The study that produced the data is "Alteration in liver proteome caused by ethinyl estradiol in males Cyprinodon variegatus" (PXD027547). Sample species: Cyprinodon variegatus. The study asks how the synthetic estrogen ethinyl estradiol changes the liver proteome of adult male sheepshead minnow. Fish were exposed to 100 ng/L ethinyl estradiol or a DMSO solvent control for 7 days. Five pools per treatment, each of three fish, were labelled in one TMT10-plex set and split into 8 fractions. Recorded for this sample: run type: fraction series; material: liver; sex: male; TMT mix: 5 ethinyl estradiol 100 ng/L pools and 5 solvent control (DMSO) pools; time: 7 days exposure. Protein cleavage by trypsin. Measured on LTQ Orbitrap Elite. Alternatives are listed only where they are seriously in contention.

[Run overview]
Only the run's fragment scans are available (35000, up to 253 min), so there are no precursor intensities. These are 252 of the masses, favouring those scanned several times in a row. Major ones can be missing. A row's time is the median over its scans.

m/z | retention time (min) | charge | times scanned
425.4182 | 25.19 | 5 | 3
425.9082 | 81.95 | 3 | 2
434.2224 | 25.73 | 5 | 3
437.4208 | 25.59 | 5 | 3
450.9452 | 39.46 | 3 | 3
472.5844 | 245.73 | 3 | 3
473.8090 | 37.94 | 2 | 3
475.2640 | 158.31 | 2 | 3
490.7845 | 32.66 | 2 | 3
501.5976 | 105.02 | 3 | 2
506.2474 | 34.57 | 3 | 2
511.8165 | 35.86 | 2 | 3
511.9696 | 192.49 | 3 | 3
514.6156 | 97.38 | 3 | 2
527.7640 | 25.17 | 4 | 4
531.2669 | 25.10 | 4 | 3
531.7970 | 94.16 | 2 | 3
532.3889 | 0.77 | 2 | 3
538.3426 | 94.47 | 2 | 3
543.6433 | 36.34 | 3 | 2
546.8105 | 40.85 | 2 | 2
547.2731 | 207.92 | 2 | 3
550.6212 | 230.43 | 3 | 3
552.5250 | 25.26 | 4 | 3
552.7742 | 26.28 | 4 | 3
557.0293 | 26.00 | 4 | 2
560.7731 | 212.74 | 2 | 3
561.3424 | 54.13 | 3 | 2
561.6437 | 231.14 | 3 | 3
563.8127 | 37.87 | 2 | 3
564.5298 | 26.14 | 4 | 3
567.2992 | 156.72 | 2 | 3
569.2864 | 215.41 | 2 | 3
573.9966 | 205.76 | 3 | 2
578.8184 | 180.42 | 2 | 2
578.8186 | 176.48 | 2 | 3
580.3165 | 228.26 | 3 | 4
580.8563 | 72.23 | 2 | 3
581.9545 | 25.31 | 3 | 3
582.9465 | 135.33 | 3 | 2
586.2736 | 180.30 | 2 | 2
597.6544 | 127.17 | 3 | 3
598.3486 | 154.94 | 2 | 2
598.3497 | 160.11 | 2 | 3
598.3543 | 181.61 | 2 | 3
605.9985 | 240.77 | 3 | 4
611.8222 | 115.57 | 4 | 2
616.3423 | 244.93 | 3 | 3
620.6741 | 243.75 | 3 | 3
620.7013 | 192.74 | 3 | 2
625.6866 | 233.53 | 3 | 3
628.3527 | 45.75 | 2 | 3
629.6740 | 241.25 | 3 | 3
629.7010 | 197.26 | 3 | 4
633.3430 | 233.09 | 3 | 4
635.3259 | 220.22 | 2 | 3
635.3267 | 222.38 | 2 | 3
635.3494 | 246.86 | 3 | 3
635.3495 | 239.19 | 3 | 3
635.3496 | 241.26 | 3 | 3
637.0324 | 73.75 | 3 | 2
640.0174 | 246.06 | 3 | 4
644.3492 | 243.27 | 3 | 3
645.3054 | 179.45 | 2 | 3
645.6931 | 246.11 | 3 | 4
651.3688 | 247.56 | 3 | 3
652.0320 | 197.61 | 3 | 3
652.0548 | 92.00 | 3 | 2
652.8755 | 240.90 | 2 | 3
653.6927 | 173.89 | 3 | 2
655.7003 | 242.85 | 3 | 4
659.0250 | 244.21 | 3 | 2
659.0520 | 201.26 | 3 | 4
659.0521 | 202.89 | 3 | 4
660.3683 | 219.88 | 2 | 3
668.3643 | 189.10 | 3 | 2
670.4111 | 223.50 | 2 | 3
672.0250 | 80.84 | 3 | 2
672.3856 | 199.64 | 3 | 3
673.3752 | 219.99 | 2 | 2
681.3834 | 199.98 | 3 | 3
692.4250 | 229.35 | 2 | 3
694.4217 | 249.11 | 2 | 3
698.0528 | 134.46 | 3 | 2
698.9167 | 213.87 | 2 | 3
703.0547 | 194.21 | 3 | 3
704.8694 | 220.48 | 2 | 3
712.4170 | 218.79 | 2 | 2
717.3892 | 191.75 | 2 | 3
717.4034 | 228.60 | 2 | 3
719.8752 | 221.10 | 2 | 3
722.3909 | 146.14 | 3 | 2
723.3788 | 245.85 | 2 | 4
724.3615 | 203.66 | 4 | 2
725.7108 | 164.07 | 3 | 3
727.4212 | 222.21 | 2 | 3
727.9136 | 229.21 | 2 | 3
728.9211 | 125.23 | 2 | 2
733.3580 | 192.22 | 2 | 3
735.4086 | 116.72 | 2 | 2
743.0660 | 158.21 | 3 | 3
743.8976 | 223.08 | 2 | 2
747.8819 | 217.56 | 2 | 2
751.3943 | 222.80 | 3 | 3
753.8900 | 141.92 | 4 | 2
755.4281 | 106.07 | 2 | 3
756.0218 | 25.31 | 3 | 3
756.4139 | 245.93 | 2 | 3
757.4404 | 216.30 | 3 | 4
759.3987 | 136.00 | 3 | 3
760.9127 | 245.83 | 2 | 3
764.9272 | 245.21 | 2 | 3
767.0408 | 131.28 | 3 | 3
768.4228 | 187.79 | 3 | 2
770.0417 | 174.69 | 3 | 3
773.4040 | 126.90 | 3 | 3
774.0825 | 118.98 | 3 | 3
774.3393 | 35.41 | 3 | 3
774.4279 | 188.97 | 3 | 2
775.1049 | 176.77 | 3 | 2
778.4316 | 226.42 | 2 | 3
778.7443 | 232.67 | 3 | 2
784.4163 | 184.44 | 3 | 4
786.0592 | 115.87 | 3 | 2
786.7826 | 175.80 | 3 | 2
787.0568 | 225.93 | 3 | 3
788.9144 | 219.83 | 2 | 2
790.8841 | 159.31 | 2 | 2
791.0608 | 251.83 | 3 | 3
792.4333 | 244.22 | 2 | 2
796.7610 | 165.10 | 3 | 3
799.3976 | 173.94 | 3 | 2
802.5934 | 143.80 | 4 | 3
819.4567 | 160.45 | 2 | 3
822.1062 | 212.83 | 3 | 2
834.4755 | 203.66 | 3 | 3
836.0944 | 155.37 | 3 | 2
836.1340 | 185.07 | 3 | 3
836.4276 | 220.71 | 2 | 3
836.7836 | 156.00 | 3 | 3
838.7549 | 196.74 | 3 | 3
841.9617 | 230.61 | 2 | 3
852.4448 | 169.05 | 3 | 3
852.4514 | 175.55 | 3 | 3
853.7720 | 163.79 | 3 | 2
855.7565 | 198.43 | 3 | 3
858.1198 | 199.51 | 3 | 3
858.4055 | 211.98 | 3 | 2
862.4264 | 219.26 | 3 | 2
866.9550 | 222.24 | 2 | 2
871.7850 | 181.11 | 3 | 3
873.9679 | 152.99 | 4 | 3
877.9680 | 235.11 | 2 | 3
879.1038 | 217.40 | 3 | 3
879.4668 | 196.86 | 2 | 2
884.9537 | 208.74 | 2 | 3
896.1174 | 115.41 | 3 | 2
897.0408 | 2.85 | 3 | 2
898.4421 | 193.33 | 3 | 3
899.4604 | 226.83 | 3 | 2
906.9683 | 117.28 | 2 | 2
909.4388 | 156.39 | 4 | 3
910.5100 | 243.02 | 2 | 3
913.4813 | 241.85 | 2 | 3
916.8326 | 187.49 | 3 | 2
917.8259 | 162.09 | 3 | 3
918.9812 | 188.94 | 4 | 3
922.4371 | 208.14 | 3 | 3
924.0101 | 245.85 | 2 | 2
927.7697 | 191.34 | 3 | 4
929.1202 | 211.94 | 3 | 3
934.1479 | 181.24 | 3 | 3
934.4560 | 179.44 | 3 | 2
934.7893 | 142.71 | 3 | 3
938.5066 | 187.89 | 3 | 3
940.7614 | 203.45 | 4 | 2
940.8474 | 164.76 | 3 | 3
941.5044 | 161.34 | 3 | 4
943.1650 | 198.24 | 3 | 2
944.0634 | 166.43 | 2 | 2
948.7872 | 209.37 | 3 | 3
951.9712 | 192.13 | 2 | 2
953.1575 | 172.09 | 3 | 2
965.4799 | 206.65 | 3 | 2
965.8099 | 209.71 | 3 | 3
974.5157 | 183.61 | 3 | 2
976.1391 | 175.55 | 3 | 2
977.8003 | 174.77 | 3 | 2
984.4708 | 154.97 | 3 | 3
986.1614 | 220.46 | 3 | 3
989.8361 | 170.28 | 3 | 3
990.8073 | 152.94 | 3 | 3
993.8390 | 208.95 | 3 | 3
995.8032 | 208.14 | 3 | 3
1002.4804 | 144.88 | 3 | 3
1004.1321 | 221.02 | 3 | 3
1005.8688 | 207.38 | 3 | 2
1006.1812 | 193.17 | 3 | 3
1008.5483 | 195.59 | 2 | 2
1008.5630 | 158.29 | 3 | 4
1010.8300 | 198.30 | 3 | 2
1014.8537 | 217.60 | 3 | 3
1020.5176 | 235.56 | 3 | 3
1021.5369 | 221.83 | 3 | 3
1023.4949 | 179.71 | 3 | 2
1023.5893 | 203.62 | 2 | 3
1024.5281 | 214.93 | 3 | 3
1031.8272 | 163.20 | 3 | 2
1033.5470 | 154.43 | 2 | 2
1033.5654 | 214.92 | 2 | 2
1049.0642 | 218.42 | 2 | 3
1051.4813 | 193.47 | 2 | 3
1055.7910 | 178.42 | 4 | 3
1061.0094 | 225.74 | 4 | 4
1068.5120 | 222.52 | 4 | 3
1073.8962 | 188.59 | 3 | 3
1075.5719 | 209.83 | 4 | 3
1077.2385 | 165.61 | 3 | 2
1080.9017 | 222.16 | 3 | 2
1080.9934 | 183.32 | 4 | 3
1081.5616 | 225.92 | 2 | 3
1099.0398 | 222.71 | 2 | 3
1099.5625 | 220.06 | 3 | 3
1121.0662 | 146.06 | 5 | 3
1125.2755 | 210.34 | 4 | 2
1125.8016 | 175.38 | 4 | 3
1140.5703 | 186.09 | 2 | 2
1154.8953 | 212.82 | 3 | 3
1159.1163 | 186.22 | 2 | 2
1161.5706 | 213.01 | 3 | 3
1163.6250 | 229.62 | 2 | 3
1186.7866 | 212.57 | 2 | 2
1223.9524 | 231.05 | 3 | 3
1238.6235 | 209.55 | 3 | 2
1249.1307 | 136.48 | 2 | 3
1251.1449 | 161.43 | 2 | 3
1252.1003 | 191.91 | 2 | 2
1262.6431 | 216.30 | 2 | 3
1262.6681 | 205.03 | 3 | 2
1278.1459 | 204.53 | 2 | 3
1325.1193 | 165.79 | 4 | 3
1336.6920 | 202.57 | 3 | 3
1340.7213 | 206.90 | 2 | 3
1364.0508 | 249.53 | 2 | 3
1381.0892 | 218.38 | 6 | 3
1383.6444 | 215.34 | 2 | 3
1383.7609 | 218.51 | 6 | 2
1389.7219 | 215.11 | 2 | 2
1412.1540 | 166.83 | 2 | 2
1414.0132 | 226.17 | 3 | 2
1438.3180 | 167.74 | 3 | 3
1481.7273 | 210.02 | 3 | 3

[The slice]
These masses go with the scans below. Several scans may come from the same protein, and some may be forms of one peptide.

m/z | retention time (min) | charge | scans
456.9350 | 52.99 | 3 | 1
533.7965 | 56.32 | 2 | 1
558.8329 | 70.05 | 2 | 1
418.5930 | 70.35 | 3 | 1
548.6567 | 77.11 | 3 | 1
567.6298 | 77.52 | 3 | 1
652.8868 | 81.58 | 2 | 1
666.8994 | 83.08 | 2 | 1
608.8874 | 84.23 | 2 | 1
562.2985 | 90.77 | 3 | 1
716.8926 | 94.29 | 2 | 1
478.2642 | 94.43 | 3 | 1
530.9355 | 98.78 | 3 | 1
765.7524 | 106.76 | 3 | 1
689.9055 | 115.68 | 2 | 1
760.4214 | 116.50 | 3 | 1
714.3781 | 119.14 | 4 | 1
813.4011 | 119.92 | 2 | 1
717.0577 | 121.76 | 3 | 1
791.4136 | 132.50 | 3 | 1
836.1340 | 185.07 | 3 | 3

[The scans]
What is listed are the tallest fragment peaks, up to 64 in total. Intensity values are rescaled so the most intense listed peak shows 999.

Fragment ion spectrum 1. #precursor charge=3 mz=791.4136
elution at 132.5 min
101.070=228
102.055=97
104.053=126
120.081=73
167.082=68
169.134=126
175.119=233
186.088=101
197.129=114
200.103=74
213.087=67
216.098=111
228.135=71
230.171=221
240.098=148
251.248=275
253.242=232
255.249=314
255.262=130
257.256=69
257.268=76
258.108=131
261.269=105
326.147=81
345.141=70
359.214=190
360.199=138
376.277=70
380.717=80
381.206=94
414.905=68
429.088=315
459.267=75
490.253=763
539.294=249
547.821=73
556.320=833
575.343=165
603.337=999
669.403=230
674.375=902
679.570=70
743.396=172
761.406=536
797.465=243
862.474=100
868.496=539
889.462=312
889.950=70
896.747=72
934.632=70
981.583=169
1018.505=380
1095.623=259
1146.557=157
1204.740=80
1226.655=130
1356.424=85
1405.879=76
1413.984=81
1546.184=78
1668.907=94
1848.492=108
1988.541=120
Top hit: (tmt)-EMIASQEQMNLAQLPVGQR (prob. 0.99)
Source protein: NADH dehydrogenase [ubiquinone] 1 beta subcomplex subunit 7 (A0A3Q2DYE1)
Annotation: immonium Q = 101.070, immonium E = 102.055, immonium M = 104.053, internal PV-CO = 169.134, y1 = 175.119, internal GQ = 186.088, internal PV = 197.129, internal AQ = 200.103, internal SQ = 216.098, internal NL = 228.135, whole tag = 230.171, internal QE-H2O = 240.098, internal QE = 258.108, internal SQE = 345.141, b1 = 359.214, y3 = 360.199, y4 = 459.267, b2 = 490.253, y5-NH3 = 539.294, y5 = 556.320, a3 = 575.343, b3 = 603.337, y6 = 669.403, b4 = 674.375, b5-H2O = 743.396, b5 = 761.406, y7 = 797.465, y8 = 868.496, b6 = 889.462, y9 = 981.583, b7 = 1018.505, y10 = 1095.623, b8 = 1146.557, y11 = 1226.655

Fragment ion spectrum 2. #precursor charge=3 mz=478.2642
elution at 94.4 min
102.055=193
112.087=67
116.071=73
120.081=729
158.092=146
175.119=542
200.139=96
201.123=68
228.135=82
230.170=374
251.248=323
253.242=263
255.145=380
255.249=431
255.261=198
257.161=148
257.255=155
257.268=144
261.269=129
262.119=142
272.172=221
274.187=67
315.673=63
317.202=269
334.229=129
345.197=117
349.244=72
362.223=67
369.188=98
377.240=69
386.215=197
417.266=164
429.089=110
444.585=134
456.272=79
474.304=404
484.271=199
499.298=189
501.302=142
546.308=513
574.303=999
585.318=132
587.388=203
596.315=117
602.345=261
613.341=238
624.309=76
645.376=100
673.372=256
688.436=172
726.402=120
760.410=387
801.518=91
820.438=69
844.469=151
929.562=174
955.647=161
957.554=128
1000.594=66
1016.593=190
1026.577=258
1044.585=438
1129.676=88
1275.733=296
Top hit: (tmt)-SQEVFNINPR (prob. 0.99)
Source protein: Glutathione S-transferase rho (A0A3Q2D2X7)
Annotation: immonium E = 102.055, immonium R-NH3 = 112.087, immonium F = 120.081, y1-NH3 = 158.092, y1 = 175.119, internal NI-CO = 200.139, internal NI = 228.135, whole tag = 230.170, y2-NH3 = 255.145, internal FN = 262.119, y2 = 272.172, b1 = 317.202, y3-NH3 = 369.188, y3 = 386.215, a2 = 417.266, y4 = 499.298, a3 = 546.308, b3 = 574.303, y5-NH3 = 596.315, y5 = 613.341, a4 = 645.376, b4 = 673.372, y6 = 760.410, b5 = 820.438
Likely also present: (tmt)-DRELTLSLVR, charge 3, m/z 477.62; its peaks: y2 = 274.187, y4 = 474.304, y5 = 587.388, y6 = 688.436, y7 = 801.518, b5 = 844.469, b6 = 957.554, b7 = 1044.585

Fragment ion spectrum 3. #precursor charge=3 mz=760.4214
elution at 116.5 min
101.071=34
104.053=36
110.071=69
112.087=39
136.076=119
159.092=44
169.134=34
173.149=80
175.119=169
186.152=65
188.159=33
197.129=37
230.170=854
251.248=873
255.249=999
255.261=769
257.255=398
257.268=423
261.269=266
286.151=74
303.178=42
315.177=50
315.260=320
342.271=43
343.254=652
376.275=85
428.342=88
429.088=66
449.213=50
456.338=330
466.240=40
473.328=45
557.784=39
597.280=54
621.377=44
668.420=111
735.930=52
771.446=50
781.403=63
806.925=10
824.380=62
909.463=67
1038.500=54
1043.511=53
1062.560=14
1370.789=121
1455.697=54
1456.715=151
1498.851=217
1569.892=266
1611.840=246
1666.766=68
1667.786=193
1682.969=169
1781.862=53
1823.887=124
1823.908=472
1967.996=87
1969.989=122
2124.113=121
Top hit: (tmt)-LIPDSK(tmt)EEQALMYQR (prob. 0.99)
Source protein: Glutathione S-transferase rho (A0A3Q2D2X7)
Annotation: immonium Q = 101.071, immonium M = 104.053, immonium R-NH3 = 112.087, immonium Y = 136.076, y1 = 175.119, whole tag = 230.170, y2-NH3 = 286.151, y2 = 303.178, a1 = 315.260, b1 = 343.254, a2 = 428.342, y3-NH3 = 449.213, b2 = 456.338, y3 = 466.240, y4 = 597.280, b7²⁺ = 621.377, b4 = 668.420, y6 = 781.403, y7 = 909.463, y8 = 1038.500, b8 = 1370.789, b9 = 1498.851, b10 = 1569.892, y11 = 1611.840, b11 = 1682.969, y13 = 1823.908

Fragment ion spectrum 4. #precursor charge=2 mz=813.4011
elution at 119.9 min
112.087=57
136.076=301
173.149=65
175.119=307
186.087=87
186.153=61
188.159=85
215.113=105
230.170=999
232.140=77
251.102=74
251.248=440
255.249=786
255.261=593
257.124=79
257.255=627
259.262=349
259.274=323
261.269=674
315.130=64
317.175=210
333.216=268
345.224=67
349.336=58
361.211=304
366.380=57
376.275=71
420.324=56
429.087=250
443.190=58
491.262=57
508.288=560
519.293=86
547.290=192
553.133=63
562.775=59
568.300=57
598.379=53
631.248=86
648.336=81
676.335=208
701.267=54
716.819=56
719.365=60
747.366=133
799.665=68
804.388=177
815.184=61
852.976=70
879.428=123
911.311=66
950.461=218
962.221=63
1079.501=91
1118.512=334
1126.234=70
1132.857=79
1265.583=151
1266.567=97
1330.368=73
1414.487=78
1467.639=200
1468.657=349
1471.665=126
Top hit: (tmt)-MWEAGQADYLGR (prob. 0.99)
Source protein: glycogenin glucosyltransferase (A0A3Q2D9U7)
Annotation: immonium R-NH3 = 112.087, immonium Y = 136.076, y1 = 175.119, y2-NH3 = 215.113, whole tag = 230.170, y2 = 232.140, internal AGQ = 257.124, internal QAD = 315.130, a1 = 333.216, y3 = 345.224, b1 = 361.211, y4-NH3 = 491.262, y4 = 508.288, a2 = 519.293, b2 = 547.290, a3 = 648.336, b3 = 676.335, b4 = 747.366, b5 = 804.388, y8 = 879.428, y9 = 950.461, y10 = 1079.501, b8 = 1118.512, y11 = 1265.583

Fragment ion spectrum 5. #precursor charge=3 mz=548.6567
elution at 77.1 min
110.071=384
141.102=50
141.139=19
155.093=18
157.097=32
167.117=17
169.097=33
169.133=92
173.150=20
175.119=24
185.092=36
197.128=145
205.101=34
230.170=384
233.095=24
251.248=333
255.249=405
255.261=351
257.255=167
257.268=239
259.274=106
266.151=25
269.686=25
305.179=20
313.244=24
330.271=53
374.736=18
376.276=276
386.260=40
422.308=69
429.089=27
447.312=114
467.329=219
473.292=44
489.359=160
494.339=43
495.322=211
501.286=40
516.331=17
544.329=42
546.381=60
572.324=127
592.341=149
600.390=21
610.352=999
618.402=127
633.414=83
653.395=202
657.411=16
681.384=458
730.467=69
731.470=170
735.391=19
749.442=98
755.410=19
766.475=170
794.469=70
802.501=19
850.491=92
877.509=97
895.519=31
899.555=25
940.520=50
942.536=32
Top hit: HK(tmt)DALTMELK(tmt) (prob. 0.99)
Source protein: Glutathione S-transferase rho (A0A3Q2D2X7)
Annotation: immonium H = 110.071, internal TM-CO = 205.101, whole tag = 230.170, internal TM = 233.095, y1 = 376.276, a2 = 467.329, internal K(tmt)D = 473.292, y2 = 489.359, b2 = 495.322, internal K(tmt)DA = 544.329, b3-H2O = 592.341, y3-H2O = 600.390, b3 = 610.352, y3 = 618.402, a4 = 653.395, internal K(tmt)DAL = 657.411, b4 = 681.384, y4 = 749.442, a5 = 766.475, b5 = 794.469, y5 = 850.491, b6-H2O = 877.509, b6 = 895.519

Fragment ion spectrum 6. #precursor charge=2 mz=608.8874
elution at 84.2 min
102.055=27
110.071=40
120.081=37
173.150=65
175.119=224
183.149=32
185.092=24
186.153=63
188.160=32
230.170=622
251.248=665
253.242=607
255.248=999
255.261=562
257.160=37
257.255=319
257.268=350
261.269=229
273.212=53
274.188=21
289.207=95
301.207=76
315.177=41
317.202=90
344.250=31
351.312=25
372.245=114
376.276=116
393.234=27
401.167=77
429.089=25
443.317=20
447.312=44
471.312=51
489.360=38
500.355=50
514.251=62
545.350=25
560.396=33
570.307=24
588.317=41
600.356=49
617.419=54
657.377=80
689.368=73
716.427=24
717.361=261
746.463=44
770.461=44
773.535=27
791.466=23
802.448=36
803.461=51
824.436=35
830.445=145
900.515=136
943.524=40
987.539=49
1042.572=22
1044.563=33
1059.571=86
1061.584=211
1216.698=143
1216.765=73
Top hit: (tmt)-AAVEGLAK(tmt) (prob. 0.90)
Source protein: Aminoacyl tRNA synthetase complex interacting multifunctional protein 2 (A0A3Q2FVV9)
Annotation: immonium E = 102.055, whole tag = 230.170, a1 = 273.212, b1 = 301.207, a2 = 344.250, b2 = 372.245, y1 = 376.276, a3 = 443.317, y2 = 447.312, b3 = 471.312, y3 = 560.396, b4 = 600.356, y4 = 617.419, b5 = 657.377, y5 = 746.463, b6 = 770.461, precursor = 1216.765
Likely also present: (tmt)-SPSSELLVR, charge 2, m/z 608.86; its peaks: y1 = 175.119, y2 = 274.188, y4 = 500.355, b4 = 588.317, y6 = 716.427, b5 = 717.361, y7 = 803.461, b6 = 830.445, y8 = 900.515, b7 = 943.524

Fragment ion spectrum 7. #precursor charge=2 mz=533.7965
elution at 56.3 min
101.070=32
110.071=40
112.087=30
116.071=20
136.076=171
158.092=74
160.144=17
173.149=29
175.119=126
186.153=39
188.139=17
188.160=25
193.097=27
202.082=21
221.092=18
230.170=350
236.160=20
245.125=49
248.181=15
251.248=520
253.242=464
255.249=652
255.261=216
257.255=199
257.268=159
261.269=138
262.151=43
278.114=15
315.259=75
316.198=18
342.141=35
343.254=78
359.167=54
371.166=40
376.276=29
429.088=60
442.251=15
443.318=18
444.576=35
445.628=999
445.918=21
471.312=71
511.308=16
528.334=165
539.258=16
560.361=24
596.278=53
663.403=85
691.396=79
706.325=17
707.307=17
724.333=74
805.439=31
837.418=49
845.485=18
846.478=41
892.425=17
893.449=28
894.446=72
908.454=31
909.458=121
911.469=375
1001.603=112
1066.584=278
Top hit: (tmt)-LQGYNSR (prob. 0.99)
Source protein: Glutathione S-transferase rho (A0A3Q2D2X7)
Annotation: immonium Q = 101.070, immonium R-NH3 = 112.087, immonium Y = 136.076, y1-NH3 = 158.092, y1 = 175.119, whole tag = 230.170, y2-NH3 = 245.125, y2 = 262.151, a1 = 315.259, b1 = 343.254, y3-NH3 = 359.167, a2 = 443.318, b2 = 471.312, b3-NH3 = 511.308, b3 = 528.334, y4 = 539.258, y5 = 596.278, a4 = 663.403, b4 = 691.396, y6-H2O = 706.325, y6-NH3 = 707.307, y6 = 724.333, b5 = 805.439, precursor = 1066.584

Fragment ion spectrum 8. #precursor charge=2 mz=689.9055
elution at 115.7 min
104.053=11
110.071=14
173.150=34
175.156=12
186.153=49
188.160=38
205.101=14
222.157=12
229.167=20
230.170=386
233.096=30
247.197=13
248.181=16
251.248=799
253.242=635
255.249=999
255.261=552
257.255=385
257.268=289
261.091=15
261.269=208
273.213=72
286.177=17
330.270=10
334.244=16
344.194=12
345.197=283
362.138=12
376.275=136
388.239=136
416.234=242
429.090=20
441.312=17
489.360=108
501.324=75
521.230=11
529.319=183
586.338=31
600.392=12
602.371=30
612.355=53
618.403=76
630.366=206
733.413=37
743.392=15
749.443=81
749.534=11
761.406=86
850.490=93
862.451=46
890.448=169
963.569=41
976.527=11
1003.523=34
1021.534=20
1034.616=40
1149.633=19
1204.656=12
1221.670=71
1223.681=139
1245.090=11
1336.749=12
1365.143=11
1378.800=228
Compared with scan 5, the neutral mass is about 265.15 Da lighter. The peaks in common include scan 5's y1, y2, y3, y4 and y5. Shifted by that mass: that scan's b3 to 345.197 (b1 here), b4 to 416.234 (b2 here), b5 to 529.319 (b3 here), b6 to 630.366 (b4 here).
Top hit: (tmt)-DALTMELK(tmt) (prob. 0.99)
Source protein: Glutathione S-transferase rho (A0A3Q2D2X7)
Annotation: immonium M = 104.053, whole tag = 230.170, internal ALT = 286.177, b1 = 345.197, internal TME = 362.138, y1 = 376.275, a2 = 388.239, b2 = 416.234, y2 = 489.360, a3 = 501.324, b3 = 529.319, y3-H2O = 600.392, a4 = 602.371, b4-H2O = 612.355, y3 = 618.403, b4 = 630.366, a5 = 733.413, b5-H2O = 743.392, y4 = 749.443, b5 = 761.406, y5 = 850.490, a6 = 862.451, b6 = 890.448, y6 = 963.569, y7 = 1034.616, precursor = 1378.800

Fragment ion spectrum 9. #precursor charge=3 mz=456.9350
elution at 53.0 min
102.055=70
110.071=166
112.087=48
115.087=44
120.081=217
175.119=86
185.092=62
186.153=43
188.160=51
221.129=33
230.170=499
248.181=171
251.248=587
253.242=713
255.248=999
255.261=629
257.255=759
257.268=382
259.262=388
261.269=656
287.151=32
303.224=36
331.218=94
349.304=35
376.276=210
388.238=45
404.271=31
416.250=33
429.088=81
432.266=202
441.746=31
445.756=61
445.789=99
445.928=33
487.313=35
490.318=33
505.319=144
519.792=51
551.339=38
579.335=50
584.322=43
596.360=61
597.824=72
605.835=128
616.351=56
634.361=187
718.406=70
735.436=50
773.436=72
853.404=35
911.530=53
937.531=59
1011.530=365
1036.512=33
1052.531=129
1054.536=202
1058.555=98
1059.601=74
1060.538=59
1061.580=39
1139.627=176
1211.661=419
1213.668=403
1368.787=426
Top hit: (tmt)-TTFREEK(tmt) (prob. 0.90)
Source protein: glycogenin glucosyltransferase (A0A3Q2D9U7)
Annotation: immonium E = 102.055, immonium R-NH3 = 112.087, immonium F = 120.081, whole tag = 230.170, a1 = 303.224, b1 = 331.218, y1 = 376.276, a2 = 404.271, b2 = 432.266, y2-H2O = 487.313, y2 = 505.319, y6²⁺ = 519.792, a3 = 551.339, b3 = 579.335, y3-H2O = 616.351, y3 = 634.361, b4-NH3 = 718.406, b4 = 735.436, y4-NH3 = 773.436, y5 = 937.531, precursor = 1368.787

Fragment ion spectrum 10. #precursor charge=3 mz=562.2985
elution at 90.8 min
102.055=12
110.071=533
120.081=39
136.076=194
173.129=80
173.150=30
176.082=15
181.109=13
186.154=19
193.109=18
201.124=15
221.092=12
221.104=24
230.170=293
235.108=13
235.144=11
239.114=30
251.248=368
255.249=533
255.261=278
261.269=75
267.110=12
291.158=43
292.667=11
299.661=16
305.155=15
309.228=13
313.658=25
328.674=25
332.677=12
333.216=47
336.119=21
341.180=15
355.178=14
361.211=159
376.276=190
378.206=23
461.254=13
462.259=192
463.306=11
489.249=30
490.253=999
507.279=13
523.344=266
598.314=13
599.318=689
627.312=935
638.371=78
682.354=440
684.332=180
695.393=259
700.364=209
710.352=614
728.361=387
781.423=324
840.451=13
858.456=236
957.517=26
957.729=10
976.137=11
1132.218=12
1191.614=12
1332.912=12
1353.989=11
Top hit: (tmt)-MEHTVYGDFK(tmt) (prob. 0.99)
Source protein: Glycine N-methyltransferase (A0A3Q2CRK8)
Annotation: immonium E = 102.055, immonium H = 110.071, immonium F = 120.081, immonium Y = 136.076, internal TV-CO = 173.129, internal TV = 201.124, internal YG = 221.092, internal HT-H2O = 221.104, whole tag = 230.170, internal HT = 239.114, internal EH = 267.110, b3-H2O²⁺ = 305.155, a1 = 333.216, internal YGD = 336.119, b1 = 361.211, y1 = 376.276, a2 = 462.259, b2 = 490.253, y2 = 523.344, y8²⁺ = 598.314, a3 = 599.318, b3 = 627.312, y3 = 638.371, y4 = 695.393, a4 = 700.364, b4-H2O = 710.352, b4 = 728.361, y5-H2O = 840.451, y5 = 858.456, y6 = 957.517

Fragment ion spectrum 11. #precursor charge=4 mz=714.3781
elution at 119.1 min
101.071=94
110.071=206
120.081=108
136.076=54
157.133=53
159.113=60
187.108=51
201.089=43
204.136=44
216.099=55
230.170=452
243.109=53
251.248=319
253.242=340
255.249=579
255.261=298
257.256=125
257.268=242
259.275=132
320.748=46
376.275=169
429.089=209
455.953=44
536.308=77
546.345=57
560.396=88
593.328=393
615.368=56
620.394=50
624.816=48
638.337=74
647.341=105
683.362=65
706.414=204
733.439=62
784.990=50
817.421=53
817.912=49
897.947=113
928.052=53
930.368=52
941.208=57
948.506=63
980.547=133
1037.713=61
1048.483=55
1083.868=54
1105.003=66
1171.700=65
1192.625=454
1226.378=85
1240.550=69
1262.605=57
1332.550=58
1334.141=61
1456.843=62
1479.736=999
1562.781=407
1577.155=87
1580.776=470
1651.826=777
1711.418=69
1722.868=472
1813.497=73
Top hit: (tmt)-DDK(tmt)YPDTADTAAAINQLGC(cam)K(tmt) (prob. 0.99)
Source protein: Zgc:162944 (A0A3Q2GQL0)
Annotation: immonium Q = 101.071, immonium Y = 136.076, whole tag = 230.170, internal NQ = 243.109, y1 = 376.275, y2 = 536.308, y3 = 593.328, b7-H2O²⁺ = 638.337, b7²⁺ = 647.341, y4 = 706.414, y6 = 948.506, b4 = 980.547, b6 = 1192.625, b9 = 1479.736, b10-H2O = 1562.781, b10 = 1580.776, b11 = 1651.826, b12 = 1722.868

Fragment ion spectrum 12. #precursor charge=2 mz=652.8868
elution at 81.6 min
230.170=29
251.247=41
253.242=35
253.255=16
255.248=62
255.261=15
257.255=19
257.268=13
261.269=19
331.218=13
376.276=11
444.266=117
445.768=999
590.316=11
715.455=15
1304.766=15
Top hit: (tmt)-TVC(cam)PEIK(tmt) (prob. 0.90)
Source protein: Aminoacyl tRNA synthetase complex interacting multifunctional protein 2 (A0A3Q2FVV9)
Annotation: whole tag = 230.170, b1 = 331.218, y1 = 376.276, b3 = 590.316, y4 = 715.455, precursor = 1304.766

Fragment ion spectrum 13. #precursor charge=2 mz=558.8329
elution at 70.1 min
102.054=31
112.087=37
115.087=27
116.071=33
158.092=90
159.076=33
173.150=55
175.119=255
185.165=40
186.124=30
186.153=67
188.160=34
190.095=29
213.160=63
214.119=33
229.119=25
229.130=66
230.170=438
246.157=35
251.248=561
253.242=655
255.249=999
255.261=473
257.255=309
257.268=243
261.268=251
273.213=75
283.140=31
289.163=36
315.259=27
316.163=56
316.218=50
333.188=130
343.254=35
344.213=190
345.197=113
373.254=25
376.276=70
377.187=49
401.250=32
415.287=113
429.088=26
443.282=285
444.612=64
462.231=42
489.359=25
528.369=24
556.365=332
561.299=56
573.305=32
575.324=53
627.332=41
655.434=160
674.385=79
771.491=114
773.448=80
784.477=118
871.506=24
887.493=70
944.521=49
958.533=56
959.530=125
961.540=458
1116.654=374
Top hit: (tmt)-NVLVESAR (prob. 0.99)
Source protein: Zgc:162944 (A0A3Q2GQL0)
Annotation: immonium E = 102.054, immonium R-NH3 = 112.087, y1-NH3 = 158.092, y1 = 175.119, y2-NH3 = 229.130, whole tag = 230.170, y2 = 246.157, y3-NH3 = 316.163, a1 = 316.218, y3 = 333.188, b1 = 344.213, a2 = 415.287, b2 = 443.282, y4 = 462.231, a3 = 528.369, b3 = 556.365, y5 = 561.299, b4 = 655.434, y6 = 674.385, y7 = 773.448, b5 = 784.477, b6 = 871.506, precursor = 1116.654

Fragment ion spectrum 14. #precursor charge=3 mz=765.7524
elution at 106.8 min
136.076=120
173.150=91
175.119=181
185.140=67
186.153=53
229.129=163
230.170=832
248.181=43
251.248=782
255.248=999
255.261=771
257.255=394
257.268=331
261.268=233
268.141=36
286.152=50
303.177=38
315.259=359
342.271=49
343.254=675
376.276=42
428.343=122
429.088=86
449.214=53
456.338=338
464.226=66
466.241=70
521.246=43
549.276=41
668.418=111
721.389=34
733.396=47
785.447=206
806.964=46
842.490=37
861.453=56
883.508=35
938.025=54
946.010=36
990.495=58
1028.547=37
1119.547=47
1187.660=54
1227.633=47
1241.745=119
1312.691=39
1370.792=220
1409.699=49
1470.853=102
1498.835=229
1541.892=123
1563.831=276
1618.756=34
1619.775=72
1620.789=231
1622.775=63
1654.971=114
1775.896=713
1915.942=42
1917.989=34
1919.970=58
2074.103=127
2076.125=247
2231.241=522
Compared with scan 3, the neutral mass is about 15.99 Da heavier. The peaks in common include scan 3's b1, b2, b4, b8, y1, y2 and y3.
Top hit: (tmt)-LIPDSK(tmt)EEQALM(ox)YQR (prob. 0.99)
Source protein: Glutathione S-transferase rho (A0A3Q2D2X7)
Annotation: immonium Y = 136.076, y1 = 175.119, whole tag = 230.170, y2-NH3 = 286.152, y2 = 303.177, a1 = 315.259, b1 = 343.254, a2 = 428.343, y3-NH3 = 449.214, b2 = 456.338, y3 = 466.241, y4-CH4SO = 549.276, b4 = 668.418, y6-CH4SO = 733.396, b10²⁺ = 785.447, y7-CH4SO = 861.453, y8-CH4SO = 990.495, y9-CH4SO = 1119.547, b7 = 1241.745, b8 = 1370.792, y11-CH4SO = 1563.831

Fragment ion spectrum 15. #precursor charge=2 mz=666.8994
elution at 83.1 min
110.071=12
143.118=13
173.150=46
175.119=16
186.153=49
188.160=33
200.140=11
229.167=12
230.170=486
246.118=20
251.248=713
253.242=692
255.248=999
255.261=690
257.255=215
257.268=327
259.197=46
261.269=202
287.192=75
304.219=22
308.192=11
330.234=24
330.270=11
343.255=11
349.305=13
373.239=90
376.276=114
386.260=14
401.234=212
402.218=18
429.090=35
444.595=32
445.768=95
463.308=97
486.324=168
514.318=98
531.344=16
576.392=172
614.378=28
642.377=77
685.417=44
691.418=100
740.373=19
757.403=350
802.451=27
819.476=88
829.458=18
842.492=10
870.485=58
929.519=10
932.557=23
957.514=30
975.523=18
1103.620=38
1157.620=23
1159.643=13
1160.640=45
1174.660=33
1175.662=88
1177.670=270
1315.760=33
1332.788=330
Top hit: (tmt)-GNIQDLSK(tmt) (prob. 0.99)
Source protein: Zgc:162944 (A0A3Q2GQL0)
Annotation: whole tag = 230.170, a1 = 259.197, b1 = 287.192, a2 = 373.239, y1 = 376.276, b2 = 401.234, y2 = 463.308, a3 = 486.324, b3 = 514.318, y3 = 576.392, a4 = 614.378, b4 = 642.377, y4 = 691.418, b5-NH3 = 740.373, b5 = 757.403, y5-NH3 = 802.451, y5 = 819.476, a6 = 842.492, b6 = 870.485, a7 = 929.519, y6 = 932.557, b7 = 957.514, precursor = 1332.788

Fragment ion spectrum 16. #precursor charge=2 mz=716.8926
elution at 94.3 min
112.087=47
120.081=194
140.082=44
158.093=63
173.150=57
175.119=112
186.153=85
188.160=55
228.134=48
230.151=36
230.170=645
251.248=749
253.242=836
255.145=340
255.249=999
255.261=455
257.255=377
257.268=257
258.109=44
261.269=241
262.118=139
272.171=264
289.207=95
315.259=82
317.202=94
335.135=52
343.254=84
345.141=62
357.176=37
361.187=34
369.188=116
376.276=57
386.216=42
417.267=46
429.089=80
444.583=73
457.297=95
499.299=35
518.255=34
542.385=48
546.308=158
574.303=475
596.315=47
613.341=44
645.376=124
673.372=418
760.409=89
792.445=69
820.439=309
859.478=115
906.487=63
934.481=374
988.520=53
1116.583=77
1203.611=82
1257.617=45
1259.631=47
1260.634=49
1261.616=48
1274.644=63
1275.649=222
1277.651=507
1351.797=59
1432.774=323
Same neutral mass as scan 2, in a different charge state and at about the same time. Recurring here: scan 2's b4, b5, y1, y2, y3, y4, y5 and y6.
Top hit: (tmt)-SQEVFNINPR (prob. 0.99)
Source protein: Glutathione S-transferase rho (A0A3Q2D2X7)
Annotation: immonium R-NH3 = 112.087, immonium F = 120.081, y1-NH3 = 158.093, y1 = 175.119, whole tag = 230.170, y2-NH3 = 255.145, y2 = 272.171, a1 = 289.207, b1 = 317.202, internal QEV = 357.176, internal VFN = 361.187, y3-NH3 = 369.188, y3 = 386.216, a2 = 417.267, y4 = 499.299, a3 = 546.308, b3 = 574.303, y5-NH3 = 596.315, y5 = 613.341, a4 = 645.376, b4 = 673.372, y6 = 760.409, a5 = 792.445, b5 = 820.439, y7 = 859.478, a6 = 906.487, b6 = 934.481, y8 = 988.520, y9 = 1116.583, precursor = 1432.774

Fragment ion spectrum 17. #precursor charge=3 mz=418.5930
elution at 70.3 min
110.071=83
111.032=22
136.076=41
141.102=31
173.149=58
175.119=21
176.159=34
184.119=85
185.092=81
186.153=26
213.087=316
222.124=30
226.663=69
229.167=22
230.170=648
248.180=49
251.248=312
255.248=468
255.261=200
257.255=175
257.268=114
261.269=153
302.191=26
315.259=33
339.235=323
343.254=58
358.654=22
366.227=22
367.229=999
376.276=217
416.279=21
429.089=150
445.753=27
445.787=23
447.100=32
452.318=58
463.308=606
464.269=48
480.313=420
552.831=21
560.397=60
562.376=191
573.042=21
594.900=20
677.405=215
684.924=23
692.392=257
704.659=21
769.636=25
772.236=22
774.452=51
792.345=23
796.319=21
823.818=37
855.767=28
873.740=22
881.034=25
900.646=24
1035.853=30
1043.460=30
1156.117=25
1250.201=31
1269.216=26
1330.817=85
Top hit: (tmt)-HLPDVSK(tmt) (prob. 0.99)
Source protein: Glycine N-methyltransferase (A0A3Q2CRK8)
Annotation: immonium H = 110.071, b1²⁺ = 184.119, internal PD-CO = 185.092, internal PD = 213.087, whole tag = 230.170, a1 = 339.235, b1 = 367.229, y1 = 376.276, a2 = 452.318, y2 = 463.308, b2 = 480.313, y3 = 562.376, y4 = 677.405, b4 = 692.392, y5 = 774.452

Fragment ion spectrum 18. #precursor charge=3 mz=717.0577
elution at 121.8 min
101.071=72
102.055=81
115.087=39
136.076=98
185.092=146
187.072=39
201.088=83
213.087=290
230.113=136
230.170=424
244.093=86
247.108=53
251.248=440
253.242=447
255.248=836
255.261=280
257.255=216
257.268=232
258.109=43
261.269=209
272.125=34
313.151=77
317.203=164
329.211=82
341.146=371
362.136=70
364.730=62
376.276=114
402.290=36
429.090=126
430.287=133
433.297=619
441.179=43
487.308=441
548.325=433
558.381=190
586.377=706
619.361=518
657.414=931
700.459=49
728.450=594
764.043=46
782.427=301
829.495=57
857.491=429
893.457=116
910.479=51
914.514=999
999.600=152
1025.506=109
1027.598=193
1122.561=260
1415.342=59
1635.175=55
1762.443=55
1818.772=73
Top hit: (tmt)-SLGVAAEGLPDQYADGK(tmt) (prob. 0.99)
Source protein: Glycine N-methyltransferase (A0A3Q2CRK8)
Annotation: immonium Q = 101.071, immonium E = 102.055, immonium Y = 136.076, internal PD-CO = 185.092, internal EG = 187.072, internal AE = 201.088, internal PD = 213.087, whole tag = 230.170, internal DQ = 244.093, internal AEG = 258.109, internal AAE = 272.125, b1 = 317.203, internal PDQ = 341.146, y1 = 376.276, a2 = 402.290, b2 = 430.287, y2 = 433.297, b3 = 487.308, y3 = 548.325, a4 = 558.381, b4 = 586.377, y4 = 619.361, b5 = 657.414, a6 = 700.459, b6 = 728.450, y5 = 782.427, a7 = 829.495, b7 = 857.491, y6-NH3 = 893.457, y6 = 910.479, b8 = 914.514, a9 = 999.600, y7 = 1025.506, b9 = 1027.598, y8 = 1122.561

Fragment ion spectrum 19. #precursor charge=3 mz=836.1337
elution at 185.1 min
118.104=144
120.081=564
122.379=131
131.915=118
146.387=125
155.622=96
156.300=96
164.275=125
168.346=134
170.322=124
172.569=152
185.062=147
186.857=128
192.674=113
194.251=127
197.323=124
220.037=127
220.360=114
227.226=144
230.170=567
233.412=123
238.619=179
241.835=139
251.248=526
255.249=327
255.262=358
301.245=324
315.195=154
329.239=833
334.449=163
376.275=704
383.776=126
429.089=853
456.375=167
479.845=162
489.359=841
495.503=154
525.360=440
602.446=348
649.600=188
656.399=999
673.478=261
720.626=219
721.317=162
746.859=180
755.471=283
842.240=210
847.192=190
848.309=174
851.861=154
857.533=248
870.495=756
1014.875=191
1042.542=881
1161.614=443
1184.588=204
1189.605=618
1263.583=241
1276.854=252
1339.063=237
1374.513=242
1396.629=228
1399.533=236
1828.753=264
Top hit: (tmt)-VPVMVDN(deam)GFVLTESDAILK(tmt) (prob. 0.90)
Source protein: glutathione transferase (A0A3Q2C7C9)
Annotation: immonium F = 120.081, whole tag = 230.170, a1 = 301.245, b1 = 329.239, y1 = 376.275, y2 = 489.359, b3 = 525.360, y3 = 602.446, b4 = 656.399, y4 = 673.478, b5 = 755.471, y6-H2O = 857.533, b6 = 870.495, b8 = 1042.542, a9 = 1161.614, b9 = 1189.605

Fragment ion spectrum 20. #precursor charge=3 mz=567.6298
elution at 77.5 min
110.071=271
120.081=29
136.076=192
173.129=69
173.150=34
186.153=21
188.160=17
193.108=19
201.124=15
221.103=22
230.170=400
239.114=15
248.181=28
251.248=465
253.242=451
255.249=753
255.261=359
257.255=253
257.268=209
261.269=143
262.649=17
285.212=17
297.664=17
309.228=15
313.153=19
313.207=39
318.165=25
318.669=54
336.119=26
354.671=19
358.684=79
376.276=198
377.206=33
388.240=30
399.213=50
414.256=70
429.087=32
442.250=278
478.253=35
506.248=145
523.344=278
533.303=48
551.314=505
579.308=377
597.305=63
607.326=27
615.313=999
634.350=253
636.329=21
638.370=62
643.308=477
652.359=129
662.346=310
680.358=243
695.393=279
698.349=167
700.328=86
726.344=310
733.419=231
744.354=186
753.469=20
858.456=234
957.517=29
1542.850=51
Relative to scan 10, the neutral mass is about 15.99 Da heavier. The peaks in common include scan 10's y1, y2, y3, y4, y5 and y6. Moved by the same mass: scan 10's b1 to 377.206, b2 to 506.248, b3 to 643.308, b4 to 744.354.
Top hit: (tmt)-M(ox)EHTVYGDFK(tmt) (prob. 0.99)
Source protein: Glycine N-methyltransferase (A0A3Q2CRK8)
Annotation: immonium H = 110.071, immonium F = 120.081, immonium Y = 136.076, whole tag = 230.170, b3-H2O²⁺ = 313.153, internal YGD = 336.119, y1 = 376.276, b1 = 377.206, y8³⁺ = 399.213, b2-CH4SO = 442.250, a2 = 478.253, b2 = 506.248, y2 = 523.344, b3-CH4SO = 579.308, a3 = 615.313, y3 = 638.370, b3 = 643.308, b4-CH4SO = 680.358, y4 = 695.393, b4-H2O = 726.344, b4 = 744.354, y5 = 858.456, y6 = 957.517

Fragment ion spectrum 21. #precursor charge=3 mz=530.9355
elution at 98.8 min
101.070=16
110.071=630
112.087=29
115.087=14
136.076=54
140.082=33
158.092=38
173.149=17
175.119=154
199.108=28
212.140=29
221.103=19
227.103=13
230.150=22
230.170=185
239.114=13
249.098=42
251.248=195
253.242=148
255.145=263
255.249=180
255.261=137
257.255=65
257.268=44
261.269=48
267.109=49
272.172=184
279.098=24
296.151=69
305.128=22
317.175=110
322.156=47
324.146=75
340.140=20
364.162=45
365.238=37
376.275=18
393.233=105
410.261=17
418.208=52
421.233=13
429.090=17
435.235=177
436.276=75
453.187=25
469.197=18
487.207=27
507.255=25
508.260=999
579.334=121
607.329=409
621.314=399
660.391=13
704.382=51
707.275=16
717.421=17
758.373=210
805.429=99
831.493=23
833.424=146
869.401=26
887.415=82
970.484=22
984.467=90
Top hit: (tmt)-YDVPEHWYPR (prob. 0.99)
Source protein: glutathione transferase (A0A3Q2C7C9)
Annotation: immonium H = 110.071, immonium R-NH3 = 112.087, immonium Y = 136.076, y1-NH3 = 158.092, y1 = 175.119, internal PE-CO = 199.108, internal PE = 227.103, whole tag = 230.170, internal EH-CO = 239.114, internal EH-H2O = 249.098, y2-NH3 = 255.145, internal EH = 267.109, y2 = 272.172, internal HW-CO = 296.151, internal HW = 324.146, internal PEH = 364.162, a1 = 365.238, b1 = 393.233, y3-NH3 = 418.208, y3 = 435.235, internal EHW = 453.187, internal HWY = 487.207, b2 = 508.260, a3 = 579.334, b3 = 607.329, y4 = 621.314, b4 = 704.382, y5 = 758.373, a5 = 805.429, b5 = 833.424, y6-H2O = 869.401, y6 = 887.415, b6 = 970.484, y7 = 984.467

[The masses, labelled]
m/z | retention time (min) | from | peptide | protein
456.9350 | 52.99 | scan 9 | (tmt)-TTFREEK(tmt) | glycogenin glucosyltransferase (A0A3Q2D9U7)
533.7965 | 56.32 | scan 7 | (tmt)-LQGYNSR | Glutathione S-transferase rho (A0A3Q2D2X7)
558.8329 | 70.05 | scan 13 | (tmt)-NVLVESAR | Zgc:162944 (A0A3Q2GQL0)
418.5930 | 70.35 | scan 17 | (tmt)-HLPDVSK(tmt) | Glycine N-methyltransferase (A0A3Q2CRK8)
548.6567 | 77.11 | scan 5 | HK(tmt)DALTMELK(tmt) | Glutathione S-transferase rho (A0A3Q2D2X7)
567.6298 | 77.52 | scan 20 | (tmt)-M(ox)EHTVYGDFK(tmt) | Glycine N-methyltransferase (A0A3Q2CRK8)
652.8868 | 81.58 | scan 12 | (tmt)-TVC(cam)PEIK(tmt) | Aminoacyl tRNA synthetase complex interacting multifunctional protein 2 (A0A3Q2FVV9)
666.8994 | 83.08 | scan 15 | (tmt)-GNIQDLSK(tmt) | Zgc:162944 (A0A3Q2GQL0)
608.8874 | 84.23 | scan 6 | (tmt)-AAVEGLAK(tmt) | Aminoacyl tRNA synthetase complex interacting multifunctional protein 2 (A0A3Q2FVV9)
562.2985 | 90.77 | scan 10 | (tmt)-MEHTVYGDFK(tmt) | Glycine N-methyltransferase (A0A3Q2CRK8)
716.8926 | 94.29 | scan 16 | (tmt)-SQEVFNINPR | Glutathione S-transferase rho (A0A3Q2D2X7)
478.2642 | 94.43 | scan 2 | (tmt)-SQEVFNINPR | Glutathione S-transferase rho (A0A3Q2D2X7)
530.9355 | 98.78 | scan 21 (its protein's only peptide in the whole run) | (tmt)-YDVPEHWYPR | glutathione transferase (A0A3Q2C7C9) (rests on one peptide)
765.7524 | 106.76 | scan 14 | (tmt)-LIPDSK(tmt)EEQALM(ox)YQR | Glutathione S-transferase rho (A0A3Q2D2X7)
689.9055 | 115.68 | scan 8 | (tmt)-DALTMELK(tmt) | Glutathione S-transferase rho (A0A3Q2D2X7)
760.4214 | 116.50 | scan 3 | (tmt)-LIPDSK(tmt)EEQALMYQR | Glutathione S-transferase rho (A0A3Q2D2X7)
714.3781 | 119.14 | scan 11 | (tmt)-DDK(tmt)YPDTADTAAAINQLGC(cam)K(tmt) | Zgc:162944 (A0A3Q2GQL0)
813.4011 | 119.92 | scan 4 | (tmt)-MWEAGQADYLGR | glycogenin glucosyltransferase (A0A3Q2D9U7)
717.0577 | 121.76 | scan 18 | (tmt)-SLGVAAEGLPDQYADGK(tmt) | Glycine N-methyltransferase (A0A3Q2CRK8)
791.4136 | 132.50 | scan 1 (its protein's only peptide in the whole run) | (tmt)-EMIASQEQMNLAQLPVGQR | NADH dehydrogenase [ubiquinone] 1 beta subcomplex subunit 7 (A0A3Q2DYE1) (rests on one peptide)
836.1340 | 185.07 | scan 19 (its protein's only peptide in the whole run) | (tmt)-VPVMVDN(deam)GFVLTESDAILK(tmt) | glutathione transferase (A0A3Q2C7C9) (rests on one peptide)

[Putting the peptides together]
- Scans 2, 3, 5, 7, 8, 14 and 16: 5 peptides of Glutathione S-transferase rho (A0A3Q2D2X7). These scans cover residues 28-34, 45-54, 88-102 and 136-145 of its 226 residues.
- Scans 4 and 9: 2 peptides of glycogenin glucosyltransferase (A0A3Q2D9U7). These scans cover residues 345-351 and 436-447 of its 470 residues.
- Scans 6 and 12: 2 peptides of Aminoacyl tRNA synthetase complex interacting multifunctional protein 2 (A0A3Q2FVV9). These scans cover residues 8-14 and 69-76 of its 322 residues.
- Scans 10, 17, 18 and 20: 3 peptides of Glycine N-methyltransferase (A0A3Q2CRK8). These scans cover residues 11-27, 234-240 and 265-274 of its 295 residues.
- Scans 11, 13 and 15: 3 peptides of Zgc:162944 (A0A3Q2GQL0). These scans cover residues 93-100, 104-111 and 188-207 of its 254 residues.
- Scans 19 and 21: 2 peptides of glutathione transferase (A0A3Q2C7C9). These scans cover residues 42-60 and 66-75 of its 212 residues.